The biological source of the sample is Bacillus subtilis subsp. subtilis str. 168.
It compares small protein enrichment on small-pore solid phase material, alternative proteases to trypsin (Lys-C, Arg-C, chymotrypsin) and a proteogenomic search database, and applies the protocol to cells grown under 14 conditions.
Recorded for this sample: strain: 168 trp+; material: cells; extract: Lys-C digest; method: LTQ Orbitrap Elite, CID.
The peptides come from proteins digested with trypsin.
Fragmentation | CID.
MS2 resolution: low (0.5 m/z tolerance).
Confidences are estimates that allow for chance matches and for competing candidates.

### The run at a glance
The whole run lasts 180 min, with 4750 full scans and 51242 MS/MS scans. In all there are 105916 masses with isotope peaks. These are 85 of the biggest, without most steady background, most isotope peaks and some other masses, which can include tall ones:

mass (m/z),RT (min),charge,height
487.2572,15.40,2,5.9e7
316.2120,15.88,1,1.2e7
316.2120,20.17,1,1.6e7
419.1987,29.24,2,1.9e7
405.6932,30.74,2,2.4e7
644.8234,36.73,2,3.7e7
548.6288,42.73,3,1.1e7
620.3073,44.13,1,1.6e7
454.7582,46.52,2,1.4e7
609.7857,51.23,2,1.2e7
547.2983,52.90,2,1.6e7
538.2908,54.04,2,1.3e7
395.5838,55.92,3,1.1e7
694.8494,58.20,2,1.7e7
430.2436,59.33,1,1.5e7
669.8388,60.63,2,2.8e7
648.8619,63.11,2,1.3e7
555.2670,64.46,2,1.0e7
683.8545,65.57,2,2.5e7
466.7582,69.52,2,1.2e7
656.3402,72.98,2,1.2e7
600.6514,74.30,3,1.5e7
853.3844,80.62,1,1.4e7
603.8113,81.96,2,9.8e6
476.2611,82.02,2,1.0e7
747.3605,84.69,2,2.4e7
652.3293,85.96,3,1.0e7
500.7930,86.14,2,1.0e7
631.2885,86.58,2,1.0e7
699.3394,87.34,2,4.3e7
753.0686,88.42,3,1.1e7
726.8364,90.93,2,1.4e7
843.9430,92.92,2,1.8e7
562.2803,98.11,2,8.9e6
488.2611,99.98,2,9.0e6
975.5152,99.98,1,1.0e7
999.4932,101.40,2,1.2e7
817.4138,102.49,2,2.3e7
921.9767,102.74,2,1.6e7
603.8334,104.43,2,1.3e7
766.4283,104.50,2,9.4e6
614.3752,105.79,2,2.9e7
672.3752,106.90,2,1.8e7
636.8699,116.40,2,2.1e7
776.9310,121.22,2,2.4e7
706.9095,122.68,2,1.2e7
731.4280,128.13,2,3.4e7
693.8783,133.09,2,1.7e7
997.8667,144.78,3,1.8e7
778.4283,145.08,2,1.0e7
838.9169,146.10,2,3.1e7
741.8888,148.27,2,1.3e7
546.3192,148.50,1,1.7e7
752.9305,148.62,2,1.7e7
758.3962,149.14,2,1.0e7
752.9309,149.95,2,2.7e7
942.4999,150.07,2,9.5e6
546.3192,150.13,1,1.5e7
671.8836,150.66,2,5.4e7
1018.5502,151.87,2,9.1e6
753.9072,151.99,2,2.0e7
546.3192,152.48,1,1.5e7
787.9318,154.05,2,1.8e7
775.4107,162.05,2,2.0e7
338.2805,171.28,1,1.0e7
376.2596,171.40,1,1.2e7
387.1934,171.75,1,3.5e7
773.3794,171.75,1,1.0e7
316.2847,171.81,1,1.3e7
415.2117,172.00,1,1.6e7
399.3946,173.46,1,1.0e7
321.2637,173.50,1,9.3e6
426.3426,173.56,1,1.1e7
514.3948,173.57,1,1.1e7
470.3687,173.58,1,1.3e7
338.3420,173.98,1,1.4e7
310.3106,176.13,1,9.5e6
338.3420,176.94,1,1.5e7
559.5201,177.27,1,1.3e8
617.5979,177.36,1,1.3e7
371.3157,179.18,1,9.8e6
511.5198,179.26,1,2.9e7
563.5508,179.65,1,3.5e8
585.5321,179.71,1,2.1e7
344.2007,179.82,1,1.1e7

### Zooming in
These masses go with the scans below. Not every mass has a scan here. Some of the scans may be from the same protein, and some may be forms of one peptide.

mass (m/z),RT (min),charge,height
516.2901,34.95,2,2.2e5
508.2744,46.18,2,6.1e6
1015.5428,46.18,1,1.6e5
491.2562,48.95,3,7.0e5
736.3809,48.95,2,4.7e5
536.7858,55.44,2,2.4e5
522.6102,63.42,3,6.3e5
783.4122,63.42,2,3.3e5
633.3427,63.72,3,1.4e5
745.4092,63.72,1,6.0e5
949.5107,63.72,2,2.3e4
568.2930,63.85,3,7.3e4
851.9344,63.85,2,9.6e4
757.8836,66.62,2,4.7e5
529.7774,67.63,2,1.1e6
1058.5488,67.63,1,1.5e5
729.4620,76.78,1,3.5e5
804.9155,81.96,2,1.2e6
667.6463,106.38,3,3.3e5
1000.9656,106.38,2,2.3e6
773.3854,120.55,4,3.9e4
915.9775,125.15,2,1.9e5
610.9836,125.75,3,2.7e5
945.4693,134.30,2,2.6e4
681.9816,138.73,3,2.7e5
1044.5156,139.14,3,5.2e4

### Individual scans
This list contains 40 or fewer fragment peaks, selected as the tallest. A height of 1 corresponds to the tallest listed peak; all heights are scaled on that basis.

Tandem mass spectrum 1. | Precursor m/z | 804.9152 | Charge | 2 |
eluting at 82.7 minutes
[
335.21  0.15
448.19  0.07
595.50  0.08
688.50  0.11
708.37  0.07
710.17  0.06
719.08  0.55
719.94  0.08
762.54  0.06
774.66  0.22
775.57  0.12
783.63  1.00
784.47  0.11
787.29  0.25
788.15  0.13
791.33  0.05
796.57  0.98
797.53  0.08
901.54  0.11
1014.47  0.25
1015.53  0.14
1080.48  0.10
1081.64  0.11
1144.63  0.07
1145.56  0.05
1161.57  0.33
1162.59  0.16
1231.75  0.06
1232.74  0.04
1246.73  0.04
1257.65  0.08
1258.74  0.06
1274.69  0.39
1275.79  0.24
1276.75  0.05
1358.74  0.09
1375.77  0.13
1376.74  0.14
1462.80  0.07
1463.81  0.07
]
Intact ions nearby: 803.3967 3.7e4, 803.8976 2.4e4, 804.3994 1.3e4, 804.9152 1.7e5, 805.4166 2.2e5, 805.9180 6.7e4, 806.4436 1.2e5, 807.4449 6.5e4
Annotation:
y3 335.21
y4 448.19
y5 595.50
y6 708.37
y13++ 719.08
b8 901.54
b9 1014.47
b10 1161.57
b11 1274.69
b12 1375.77
b12++ 688.50
b13 1462.80
b10-NH3 1144.63
b11-NH3 1257.65
b12-NH3 1358.74
a11 1246.73
b9 isotope 1015.53
b10-NH3 isotope 1145.56
b10 isotope 1162.59
b11-NH3 isotope 1258.74
b11 isotope 1275.79
b12 isotope 1376.74
b13 isotope 1463.81
Matches:
#1 (carb)-ESGVAREELFITSK | 85%
From: Glyoxal reductase (yvgN, O32210)

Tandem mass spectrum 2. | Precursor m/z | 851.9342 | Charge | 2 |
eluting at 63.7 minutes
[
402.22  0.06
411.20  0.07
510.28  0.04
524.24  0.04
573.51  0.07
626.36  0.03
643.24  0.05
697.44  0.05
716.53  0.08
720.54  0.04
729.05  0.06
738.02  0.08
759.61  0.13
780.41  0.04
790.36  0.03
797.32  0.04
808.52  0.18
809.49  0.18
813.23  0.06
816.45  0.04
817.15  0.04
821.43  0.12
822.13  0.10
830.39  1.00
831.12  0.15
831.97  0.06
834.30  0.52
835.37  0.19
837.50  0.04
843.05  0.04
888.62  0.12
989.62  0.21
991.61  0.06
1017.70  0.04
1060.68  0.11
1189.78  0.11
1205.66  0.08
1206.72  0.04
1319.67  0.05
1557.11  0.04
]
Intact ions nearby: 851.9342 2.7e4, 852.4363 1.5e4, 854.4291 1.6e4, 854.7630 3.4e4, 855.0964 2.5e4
Annotation:
y4 402.22
y5 573.51
y7 759.61
y8 888.62
y9 989.62
y10 1060.68
y11 1189.78
y14++ 738.02
y14-H2O++ 729.05
b6-NH3 626.36
b7-NH3 697.44
b8-H2O 797.32
prec-H2O++ 843.05
Matches:
#1 VENGNEATESVK(carb)AAIK | 90%
From: Glyoxal reductase (yvgN, O32210)

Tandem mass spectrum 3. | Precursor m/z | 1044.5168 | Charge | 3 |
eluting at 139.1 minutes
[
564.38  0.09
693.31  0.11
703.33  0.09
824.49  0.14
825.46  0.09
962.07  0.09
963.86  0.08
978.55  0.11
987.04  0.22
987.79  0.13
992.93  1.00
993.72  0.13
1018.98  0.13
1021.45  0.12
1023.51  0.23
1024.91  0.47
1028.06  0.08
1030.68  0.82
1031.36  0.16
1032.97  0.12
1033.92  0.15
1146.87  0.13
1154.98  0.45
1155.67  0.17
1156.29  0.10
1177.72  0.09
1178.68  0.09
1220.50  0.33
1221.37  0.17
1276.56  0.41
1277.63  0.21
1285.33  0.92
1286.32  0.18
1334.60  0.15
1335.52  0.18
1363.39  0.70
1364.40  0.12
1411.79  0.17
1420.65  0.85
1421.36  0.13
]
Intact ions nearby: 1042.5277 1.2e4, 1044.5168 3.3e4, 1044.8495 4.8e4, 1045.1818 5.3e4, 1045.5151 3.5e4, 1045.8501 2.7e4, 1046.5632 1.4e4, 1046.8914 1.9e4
Annotation:
y11 1177.72
y12 1276.56
y21++ 1154.98
y22++ 1220.50
y24++ 1334.60
y27+++ 992.93
b5 564.38
b6 693.31
b7 824.49
b23++ 1285.33
b24++ 1335.52
b7 isotope 825.46
y12 isotope 1277.63
Matches:
#1 (carb)-LHNGVEMPWFGLGVFKVENGNEATESVK | 35%
From: Glyoxal reductase (yvgN, O32210), if the peptide is right

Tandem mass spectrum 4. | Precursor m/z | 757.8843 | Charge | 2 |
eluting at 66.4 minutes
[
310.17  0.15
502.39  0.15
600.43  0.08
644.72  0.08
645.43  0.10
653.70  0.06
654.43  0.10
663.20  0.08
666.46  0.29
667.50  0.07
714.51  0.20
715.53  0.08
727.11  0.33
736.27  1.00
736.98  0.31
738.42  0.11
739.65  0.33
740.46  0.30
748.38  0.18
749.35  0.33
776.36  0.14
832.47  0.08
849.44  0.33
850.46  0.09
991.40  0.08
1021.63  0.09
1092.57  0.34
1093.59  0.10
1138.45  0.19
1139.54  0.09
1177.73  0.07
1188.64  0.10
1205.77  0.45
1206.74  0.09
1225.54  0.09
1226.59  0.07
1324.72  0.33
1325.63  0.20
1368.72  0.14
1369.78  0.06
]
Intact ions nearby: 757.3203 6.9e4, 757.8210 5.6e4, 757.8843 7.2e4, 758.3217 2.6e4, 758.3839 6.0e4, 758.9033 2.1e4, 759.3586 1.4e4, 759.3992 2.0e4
Annotation:
y2 310.17
y6 666.46
b7 849.44
b9 1021.63
b10 1092.57
b11 1205.77
b12 1368.72
b7-NH3 832.47
b11-NH3 1188.64
a11 1177.73
prec-H2O++ 749.35
y6 isotope 667.50
b7 isotope 850.46
b10 isotope 1093.59
b11 isotope 1206.74
b12 isotope 1369.78
Matches:
#1 (carb)-NGYRSIDTAAIYK | 35%
From: Glyoxal reductase (yvgN, O32210), if the peptide is right

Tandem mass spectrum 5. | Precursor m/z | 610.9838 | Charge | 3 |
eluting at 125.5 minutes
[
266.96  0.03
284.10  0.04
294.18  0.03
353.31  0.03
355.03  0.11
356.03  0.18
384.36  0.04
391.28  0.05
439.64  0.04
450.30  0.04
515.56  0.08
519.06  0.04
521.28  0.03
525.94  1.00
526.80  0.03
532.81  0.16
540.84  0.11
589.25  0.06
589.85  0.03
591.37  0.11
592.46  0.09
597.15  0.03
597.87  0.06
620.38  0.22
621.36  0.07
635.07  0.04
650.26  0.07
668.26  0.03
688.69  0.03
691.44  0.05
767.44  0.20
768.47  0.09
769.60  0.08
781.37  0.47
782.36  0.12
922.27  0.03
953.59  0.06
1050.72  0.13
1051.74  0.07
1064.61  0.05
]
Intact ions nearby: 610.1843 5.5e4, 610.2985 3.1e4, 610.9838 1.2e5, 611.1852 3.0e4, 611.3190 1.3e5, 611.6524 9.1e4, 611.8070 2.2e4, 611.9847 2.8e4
Annotation:
y2 294.18
y4 450.30
y6 620.38
y7 767.44
y7++ 384.36
y8 953.59
y9 1050.72
y9++ 525.94
y10++ 591.37
b5 521.28
b6 650.26
b7 781.37
b7++ 391.28
b8++ 439.64
b9 1064.61
b9++ 532.81
b11++ 635.07
b12++ 691.44
y6 isotope 621.36
y7 isotope 768.47
b7 isotope 782.36
y9 isotope 1051.74
Matches:
#1 LHNGVEMPWFGLGVFK | 99%
From: Glyoxal reductase (yvgN, O32210)

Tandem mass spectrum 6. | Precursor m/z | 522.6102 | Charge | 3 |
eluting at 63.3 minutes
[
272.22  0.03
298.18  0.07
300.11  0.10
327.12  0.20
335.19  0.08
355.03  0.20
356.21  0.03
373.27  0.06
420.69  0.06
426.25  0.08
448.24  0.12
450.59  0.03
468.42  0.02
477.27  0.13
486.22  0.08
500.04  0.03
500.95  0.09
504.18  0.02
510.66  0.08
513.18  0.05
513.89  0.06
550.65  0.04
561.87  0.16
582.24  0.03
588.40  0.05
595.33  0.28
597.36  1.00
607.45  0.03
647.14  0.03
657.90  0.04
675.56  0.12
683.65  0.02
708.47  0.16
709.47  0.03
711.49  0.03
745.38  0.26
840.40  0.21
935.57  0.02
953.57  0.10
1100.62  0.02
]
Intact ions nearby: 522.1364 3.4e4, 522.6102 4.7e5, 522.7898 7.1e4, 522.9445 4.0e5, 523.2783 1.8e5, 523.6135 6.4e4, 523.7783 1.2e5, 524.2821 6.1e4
Relative to scan 1, the neutral mass is about 43.01 Da lighter. Recurring here: that scan's y3, y4, y5 and y6.
Annotation:
y3 335.19
y4 448.24
y5 595.33
y5++ 298.18
y6 708.47
y9++ 561.87
y10++ 597.36
y11++ 647.14
y12++ 675.56
b4 373.27
b9++ 486.22
y10-H2O++ 588.40
b6-H2O 582.24
b8-H2O 840.40
b8-H2O++ 420.69
b9-H2O++ 477.27
b10-H2O 1100.62
b11-H2O++ 607.45
b12-H2O++ 657.90
y6++ or b4-H2O 355.03
y6 isotope 709.47
Matches:
#1 ESGVAREELFITSK | 99%
From: Glyoxal reductase (yvgN, O32210)

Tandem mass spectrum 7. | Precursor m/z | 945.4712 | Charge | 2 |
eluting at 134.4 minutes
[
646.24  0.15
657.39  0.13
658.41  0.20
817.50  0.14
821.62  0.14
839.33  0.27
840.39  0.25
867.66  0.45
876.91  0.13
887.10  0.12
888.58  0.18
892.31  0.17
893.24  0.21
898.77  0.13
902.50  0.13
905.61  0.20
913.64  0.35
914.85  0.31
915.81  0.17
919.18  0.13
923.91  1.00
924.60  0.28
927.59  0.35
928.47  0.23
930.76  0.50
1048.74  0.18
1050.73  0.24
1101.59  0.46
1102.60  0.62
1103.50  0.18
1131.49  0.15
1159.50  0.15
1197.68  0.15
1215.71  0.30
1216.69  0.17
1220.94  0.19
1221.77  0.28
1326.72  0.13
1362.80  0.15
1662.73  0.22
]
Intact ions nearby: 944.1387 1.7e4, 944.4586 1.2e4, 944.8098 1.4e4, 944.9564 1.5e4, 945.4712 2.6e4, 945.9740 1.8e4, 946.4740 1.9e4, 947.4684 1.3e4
Annotation:
y9 1050.73
y10 1197.68
y11 1326.72
y15++ 867.66
Matches:
#1 (carb)-LHNGVEM(ox)PWFGLGVFK | 35%
From: Glyoxal reductase (yvgN, O32210), if the peptide is right

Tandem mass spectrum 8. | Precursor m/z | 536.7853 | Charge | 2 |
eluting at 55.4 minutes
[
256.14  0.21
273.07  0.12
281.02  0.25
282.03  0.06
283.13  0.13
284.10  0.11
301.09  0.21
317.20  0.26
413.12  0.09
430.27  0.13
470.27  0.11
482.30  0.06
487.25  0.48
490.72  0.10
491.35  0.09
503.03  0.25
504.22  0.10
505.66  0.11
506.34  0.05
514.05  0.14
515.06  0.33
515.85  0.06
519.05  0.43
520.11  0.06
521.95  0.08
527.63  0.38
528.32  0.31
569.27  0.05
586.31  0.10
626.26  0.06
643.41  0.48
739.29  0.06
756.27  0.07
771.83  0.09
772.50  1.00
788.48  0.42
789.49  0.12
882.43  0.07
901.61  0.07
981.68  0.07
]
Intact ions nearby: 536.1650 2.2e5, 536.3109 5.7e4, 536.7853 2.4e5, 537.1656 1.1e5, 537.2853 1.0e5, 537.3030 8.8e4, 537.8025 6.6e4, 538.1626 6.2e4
Annotation:
y3 317.20
y7 643.41
y8 772.50
y9 901.61
b2 301.09
b7 756.27
b2-H2O 283.13
b3-NH3 413.12
b7-NH3 739.29
a2 273.07
y4 or b3 430.27
b4-NH3 or y5-NH3 470.27
y5 or b4 487.25
y6 or b5 586.31
prec-H2O++ 527.63
Matches:
#1 (cam)-NEEGVGIGIK | 65%
#2 NE(cam)EGVGIGIK | 10%
The site of the modification is ambiguous.
From: Glyoxal reductase (yvgN, O32210), if the peptide is right

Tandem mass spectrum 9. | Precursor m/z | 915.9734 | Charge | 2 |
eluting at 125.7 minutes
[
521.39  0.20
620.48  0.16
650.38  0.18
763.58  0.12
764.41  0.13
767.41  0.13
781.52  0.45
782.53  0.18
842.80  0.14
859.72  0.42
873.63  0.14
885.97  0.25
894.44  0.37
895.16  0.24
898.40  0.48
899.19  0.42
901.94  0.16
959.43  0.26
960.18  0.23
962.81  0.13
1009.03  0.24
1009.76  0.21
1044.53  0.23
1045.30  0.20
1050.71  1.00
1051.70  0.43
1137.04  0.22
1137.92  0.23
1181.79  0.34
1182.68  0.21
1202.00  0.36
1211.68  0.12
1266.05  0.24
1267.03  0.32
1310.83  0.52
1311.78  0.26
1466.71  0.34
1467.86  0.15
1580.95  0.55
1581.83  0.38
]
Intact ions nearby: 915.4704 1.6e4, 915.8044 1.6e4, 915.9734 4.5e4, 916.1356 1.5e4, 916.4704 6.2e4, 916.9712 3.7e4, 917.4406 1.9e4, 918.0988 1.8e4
The same neutral mass as scan 5, at another charge and at about the same time. The peaks in common include that scan's b5, b6, b7, y6 and y9.
Annotation:
y6 620.48
y9 1050.71
y10 1181.79
y11 1310.83
y13 1466.71
y14 1580.95
y15++ 859.72
b5 521.39
b6 650.38
b7 781.52
b10 1211.68
b7-H2O 763.58
b7-NH3 764.41
b7 isotope 782.53
y9 isotope 1051.70
y10 isotope 1182.68
y11 isotope 1311.78
y13 isotope 1467.86
y14 isotope 1581.83
Matches:
#1 LHNGVEMPWFGLGVFK | 99%
From: Glyoxal reductase (yvgN, O32210)

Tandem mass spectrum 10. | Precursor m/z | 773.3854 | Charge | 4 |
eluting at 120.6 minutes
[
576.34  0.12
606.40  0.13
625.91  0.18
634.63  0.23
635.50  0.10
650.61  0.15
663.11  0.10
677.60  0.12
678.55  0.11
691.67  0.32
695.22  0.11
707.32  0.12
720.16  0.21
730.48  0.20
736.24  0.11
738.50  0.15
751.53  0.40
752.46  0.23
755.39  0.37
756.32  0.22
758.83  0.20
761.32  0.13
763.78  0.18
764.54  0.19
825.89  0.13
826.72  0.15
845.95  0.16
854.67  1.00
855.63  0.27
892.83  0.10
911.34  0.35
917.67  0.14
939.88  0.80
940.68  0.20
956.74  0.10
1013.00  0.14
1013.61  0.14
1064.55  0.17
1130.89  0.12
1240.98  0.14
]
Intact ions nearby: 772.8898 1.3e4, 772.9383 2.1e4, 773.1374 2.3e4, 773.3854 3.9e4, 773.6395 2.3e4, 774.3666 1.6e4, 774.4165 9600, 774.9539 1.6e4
Annotation:
y6 634.63
y16++ 854.67
y17++ 911.34
y18++ 939.88
b6 650.61
b9 1064.55
b12++ 691.67
b13++ 720.16
b17++ 956.74
y9-NH3 917.67
b7-NH3 or y21-H2O+++ 764.54
y6 isotope 635.50
Matches:
#1 LHNGVEMPWFGLGVFKVENGNEATESVK at M+2 | 40%
#2 LHNGVEMPWFGLGVFKVEN(deam)GNEATESVK at M+1 | 35%
#3 LHN(deam)GVEMPWFGLGVFKVENGNEATESVK at M+1 | 10%
#4 LHNGVEMPWFGLGVFKVENGN(deam)EATESVK at M+1 | 5%
The extra dalton could be deamidation or an isotope peak.
From: Glyoxal reductase (yvgN, O32210)

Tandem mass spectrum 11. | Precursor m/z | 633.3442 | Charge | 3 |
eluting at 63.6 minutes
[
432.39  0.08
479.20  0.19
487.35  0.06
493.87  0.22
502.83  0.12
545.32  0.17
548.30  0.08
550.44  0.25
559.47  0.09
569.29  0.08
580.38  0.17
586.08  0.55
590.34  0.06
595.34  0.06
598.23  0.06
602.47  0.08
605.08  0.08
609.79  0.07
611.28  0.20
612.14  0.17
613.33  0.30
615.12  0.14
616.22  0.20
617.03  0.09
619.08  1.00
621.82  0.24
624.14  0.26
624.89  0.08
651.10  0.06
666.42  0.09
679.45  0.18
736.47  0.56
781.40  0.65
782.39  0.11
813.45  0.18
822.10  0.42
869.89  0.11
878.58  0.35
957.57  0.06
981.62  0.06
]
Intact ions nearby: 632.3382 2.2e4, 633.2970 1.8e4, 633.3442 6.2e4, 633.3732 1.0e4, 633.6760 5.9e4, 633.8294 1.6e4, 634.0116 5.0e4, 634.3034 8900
Annotation:
y6 666.42
y7 781.40
y9 981.62
y10++ 569.29
y11++ 651.10
y12++ 679.45
y13++ 736.47
y14++ 822.10
y15++ 878.58
y15+++ 586.08
y16+++ 609.79
b6 598.23
b9++ 502.83
b10++ 559.47
b9-H2O++ 493.87
b10-H2O++ 550.44
y7 isotope 782.39
Matches:
#1 AAIK(carb)NGYRSIDTAAIYK | 85%
From: Glyoxal reductase (yvgN, O32210)

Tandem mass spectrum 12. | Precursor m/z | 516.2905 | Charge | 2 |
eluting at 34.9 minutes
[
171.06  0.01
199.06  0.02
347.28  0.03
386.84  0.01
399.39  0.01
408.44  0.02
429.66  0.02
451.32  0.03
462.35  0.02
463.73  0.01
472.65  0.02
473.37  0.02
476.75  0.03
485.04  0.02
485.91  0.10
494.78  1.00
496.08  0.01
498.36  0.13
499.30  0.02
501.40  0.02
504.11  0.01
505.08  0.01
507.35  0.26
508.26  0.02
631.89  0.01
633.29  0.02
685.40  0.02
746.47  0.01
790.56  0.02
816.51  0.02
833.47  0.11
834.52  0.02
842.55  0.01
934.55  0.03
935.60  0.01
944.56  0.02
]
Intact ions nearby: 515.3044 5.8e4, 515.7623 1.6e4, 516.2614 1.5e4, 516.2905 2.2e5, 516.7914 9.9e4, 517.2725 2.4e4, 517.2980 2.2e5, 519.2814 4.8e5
Annotation:
y3 347.28
y4 462.35
y5 633.29
y7 833.47
y8 934.55
b6 685.40
y7-H2O++ 408.44
prec-H2O++ 507.35
y7 isotope 834.52
y8 isotope 935.60
Matches:
#1 PTSLK(carb)DTVK | 85%
From: Glyoxal reductase (yvgN, O32210)

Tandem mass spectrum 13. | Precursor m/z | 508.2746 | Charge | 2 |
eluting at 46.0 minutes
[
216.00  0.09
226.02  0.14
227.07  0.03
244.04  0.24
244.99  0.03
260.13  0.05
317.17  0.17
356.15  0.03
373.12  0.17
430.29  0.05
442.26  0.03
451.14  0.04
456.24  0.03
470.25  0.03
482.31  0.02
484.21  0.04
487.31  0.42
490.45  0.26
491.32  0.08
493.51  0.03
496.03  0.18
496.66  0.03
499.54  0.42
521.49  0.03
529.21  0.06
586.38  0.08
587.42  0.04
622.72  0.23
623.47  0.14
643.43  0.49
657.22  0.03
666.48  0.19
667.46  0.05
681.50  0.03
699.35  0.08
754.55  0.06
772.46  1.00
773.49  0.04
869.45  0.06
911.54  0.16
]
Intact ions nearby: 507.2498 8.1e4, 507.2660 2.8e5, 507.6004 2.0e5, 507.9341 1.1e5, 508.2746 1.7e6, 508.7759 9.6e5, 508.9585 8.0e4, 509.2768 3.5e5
Annotation:
y2 260.13
y3 317.17
y4 430.29
y5 487.31
y6 586.38
y7 643.43
y8 772.46
b2 244.04
b3 373.12
b5 529.21
b7 699.35
b9 869.45
y5-NH3 470.25
y8-H2O 754.55
y9-H2O++ 442.26
b2-H2O 226.02
b3-NH3 356.15
a2 216.00
prec-H2O++ 499.54
y6 isotope 587.42
y8 isotope 773.49
Matches:
#1 NEEGVGIGIK | 99%
From: Glyoxal reductase (yvgN, O32210)

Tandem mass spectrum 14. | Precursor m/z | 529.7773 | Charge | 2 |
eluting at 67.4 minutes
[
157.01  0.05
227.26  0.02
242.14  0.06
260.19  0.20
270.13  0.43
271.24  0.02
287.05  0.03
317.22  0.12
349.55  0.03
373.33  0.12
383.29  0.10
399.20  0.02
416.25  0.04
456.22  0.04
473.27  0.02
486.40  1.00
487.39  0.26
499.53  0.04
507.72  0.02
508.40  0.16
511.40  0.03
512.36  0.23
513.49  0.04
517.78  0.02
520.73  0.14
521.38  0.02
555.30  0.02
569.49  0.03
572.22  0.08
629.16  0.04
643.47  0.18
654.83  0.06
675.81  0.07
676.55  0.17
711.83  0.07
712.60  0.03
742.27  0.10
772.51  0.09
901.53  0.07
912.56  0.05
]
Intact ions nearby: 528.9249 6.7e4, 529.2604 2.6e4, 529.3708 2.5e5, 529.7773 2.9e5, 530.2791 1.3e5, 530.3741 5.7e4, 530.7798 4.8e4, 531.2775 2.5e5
Relative to scan 13, this peptide measures about 43.01 Da heavier. Shared peaks include that scan's y2, y3, y5, y7 and y8. Moved by the same mass: scan 13's b2 to 287.05, b3 to 416.25, b5 to 572.22, b7 to 742.27, b9 to 912.56.
Annotation:
y2 260.19
y3 317.22
y5 487.39
y7 643.47
y8 772.51
y9 901.53
b2 287.05
b3 416.25
b4 473.27
b5 572.22
b6 629.16
b7 742.27
b9 912.56
y2-H2O 242.14
y6-NH3 569.49
b2-NH3 270.13
b3-NH3 399.20
b4-NH3 456.22
b5-NH3 555.30
prec-H2O++ 520.73
Matches:
#1 (carb)-NEEGVGIGIK | 85%
From: Glyoxal reductase (yvgN, O32210)

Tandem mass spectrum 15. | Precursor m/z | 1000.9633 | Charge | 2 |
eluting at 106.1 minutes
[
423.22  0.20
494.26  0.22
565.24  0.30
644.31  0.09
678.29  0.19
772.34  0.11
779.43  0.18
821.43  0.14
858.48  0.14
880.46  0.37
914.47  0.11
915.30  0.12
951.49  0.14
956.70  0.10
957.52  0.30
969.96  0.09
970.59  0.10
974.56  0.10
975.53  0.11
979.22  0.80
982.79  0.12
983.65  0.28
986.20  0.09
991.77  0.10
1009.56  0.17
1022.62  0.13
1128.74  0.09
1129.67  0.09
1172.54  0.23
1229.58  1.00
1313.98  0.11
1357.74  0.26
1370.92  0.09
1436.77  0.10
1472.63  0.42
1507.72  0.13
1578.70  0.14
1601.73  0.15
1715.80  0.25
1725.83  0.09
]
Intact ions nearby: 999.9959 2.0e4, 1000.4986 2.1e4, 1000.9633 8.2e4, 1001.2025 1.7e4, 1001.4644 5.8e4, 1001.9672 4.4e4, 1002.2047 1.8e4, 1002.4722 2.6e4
Annotation:
y3 423.22
y4 494.26
y5 565.24
y6 678.29
y7 779.43
y8 880.46
y9 1009.56
y10 1172.54
y11 1229.58
y12 1357.74
y13 1472.63
y14 1601.73
y15 1715.80
y15++ 858.48
y16++ 951.49
b5 644.31
b6 772.34
b12 1436.77
b13 1507.72
b14 1578.70
b15 1725.83
prec-H2O++ 991.77
Matches:
#1 VWNEDQGYETTLAAFEK | 99%
From: Glyoxal reductase (yvgN, O32210)

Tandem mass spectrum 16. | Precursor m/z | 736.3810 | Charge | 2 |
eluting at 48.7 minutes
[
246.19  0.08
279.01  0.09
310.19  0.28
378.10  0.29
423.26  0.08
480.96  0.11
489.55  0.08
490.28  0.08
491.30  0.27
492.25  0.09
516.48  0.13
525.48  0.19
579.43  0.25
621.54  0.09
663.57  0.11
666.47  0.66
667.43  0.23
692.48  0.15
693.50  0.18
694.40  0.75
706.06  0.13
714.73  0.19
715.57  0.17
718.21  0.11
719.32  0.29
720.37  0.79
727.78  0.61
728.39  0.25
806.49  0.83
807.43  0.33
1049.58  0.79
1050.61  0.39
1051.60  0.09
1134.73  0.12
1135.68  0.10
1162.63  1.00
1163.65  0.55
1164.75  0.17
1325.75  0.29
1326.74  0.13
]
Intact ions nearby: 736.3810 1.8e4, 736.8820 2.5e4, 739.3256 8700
Annotation:
y2 310.19
y3 423.26
y6 666.47
b4 491.30
b7 806.49
b10 1049.58
b10++ 525.48
b11 1162.63
b12 1325.75
b12++ 663.57
prec-H2O++ 727.78
b4 isotope 492.25
y6 isotope 667.43
b7 isotope 807.43
b10 isotope 1050.61
b11 isotope 1163.65
b12 isotope 1326.74
Matches:
#1 NGYRSIDTAAIYK | 99%
From: Glyoxal reductase (yvgN, O32210)

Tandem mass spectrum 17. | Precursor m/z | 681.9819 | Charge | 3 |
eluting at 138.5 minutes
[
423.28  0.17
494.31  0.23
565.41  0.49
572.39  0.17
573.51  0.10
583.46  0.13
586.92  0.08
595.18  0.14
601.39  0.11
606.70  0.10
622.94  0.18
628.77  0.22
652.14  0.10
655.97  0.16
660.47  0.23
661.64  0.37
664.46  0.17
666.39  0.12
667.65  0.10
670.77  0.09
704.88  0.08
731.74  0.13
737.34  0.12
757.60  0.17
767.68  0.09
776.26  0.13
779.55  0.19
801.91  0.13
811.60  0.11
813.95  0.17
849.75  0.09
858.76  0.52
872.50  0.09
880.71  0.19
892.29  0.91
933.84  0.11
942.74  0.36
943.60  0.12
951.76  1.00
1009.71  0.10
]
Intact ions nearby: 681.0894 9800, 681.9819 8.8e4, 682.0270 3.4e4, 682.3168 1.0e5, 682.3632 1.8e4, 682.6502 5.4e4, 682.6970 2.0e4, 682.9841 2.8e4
Against scan 15, this peptide measures about 43.01 Da heavier. Recurring here: that scan's y3, y4, y5, y7, y8, y9, y15++ and y16++.
Annotation:
y3 423.28
y4 494.31
y5 565.41
y7 779.55
y8 880.71
y9 1009.71
y10++ 586.92
y15++ 858.76
y16++ 951.76
b4 572.39
b7 872.50
b13++ 776.26
b14++ 811.60
y6-H2O 660.47
y16-H2O++ 942.74
Matches:
#1 (carb)-VWNEDQGYETTLAAFEK | 80%
From: Glyoxal reductase (yvgN, O32210), if the peptide is right

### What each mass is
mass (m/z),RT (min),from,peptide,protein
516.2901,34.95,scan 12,PTSLK(carb)DTVK,yvgN
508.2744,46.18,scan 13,NEEGVGIGIK,yvgN
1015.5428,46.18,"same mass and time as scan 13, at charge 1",NEEGVGIGIK,yvgN
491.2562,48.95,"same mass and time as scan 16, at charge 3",NGYRSIDTAAIYK,yvgN
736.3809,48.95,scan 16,NGYRSIDTAAIYK,yvgN
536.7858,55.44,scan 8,(cam)-NEEGVGIGIK (uncertain),"yvgN, if the peptide is right"
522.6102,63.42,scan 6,ESGVAREELFITSK,yvgN
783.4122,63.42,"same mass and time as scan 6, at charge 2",ESGVAREELFITSK,yvgN
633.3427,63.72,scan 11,AAIK(carb)NGYRSIDTAAIYK,yvgN
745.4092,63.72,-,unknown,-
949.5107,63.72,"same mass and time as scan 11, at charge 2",AAIK(carb)NGYRSIDTAAIYK,yvgN
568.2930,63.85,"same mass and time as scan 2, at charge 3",VENGNEATESVK(carb)AAIK,yvgN
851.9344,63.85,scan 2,VENGNEATESVK(carb)AAIK,yvgN
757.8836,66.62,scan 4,(carb)-NGYRSIDTAAIYK (only a guess),"yvgN, if the peptide is right"
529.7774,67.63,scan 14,(carb)-NEEGVGIGIK,yvgN
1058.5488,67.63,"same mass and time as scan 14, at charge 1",(carb)-NEEGVGIGIK,yvgN
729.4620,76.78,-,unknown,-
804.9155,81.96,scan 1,(carb)-ESGVAREELFITSK,yvgN
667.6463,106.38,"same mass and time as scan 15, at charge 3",VWNEDQGYETTLAAFEK,yvgN
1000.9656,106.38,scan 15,VWNEDQGYETTLAAFEK,yvgN
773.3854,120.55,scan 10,LHNGVEMPWFGLGVFKVENGNEATESVK at M+2 (uncertain),yvgN
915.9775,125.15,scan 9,LHNGVEMPWFGLGVFK,yvgN
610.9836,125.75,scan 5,LHNGVEMPWFGLGVFK,yvgN
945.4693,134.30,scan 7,(carb)-LHNGVEM(ox)PWFGLGVFK (only a guess),"yvgN, if the peptide is right"
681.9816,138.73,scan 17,(carb)-VWNEDQGYETTLAAFEK (uncertain),"yvgN, if the peptide is right"
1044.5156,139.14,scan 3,(carb)-LHNGVEMPWFGLGVFKVENGNEATESVK (only a guess),"yvgN, if the peptide is right"

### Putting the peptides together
- Scans 1, 2, 5, 6, 9, 10, 11, 12, 13, 14, 15 and 16: 9 peptides of Glyoxal reductase (yvgN, O32210). These scans cover residues 2-96 of its 276 residues. Scans 3, 4, 7, 8 and 17 may belong here too.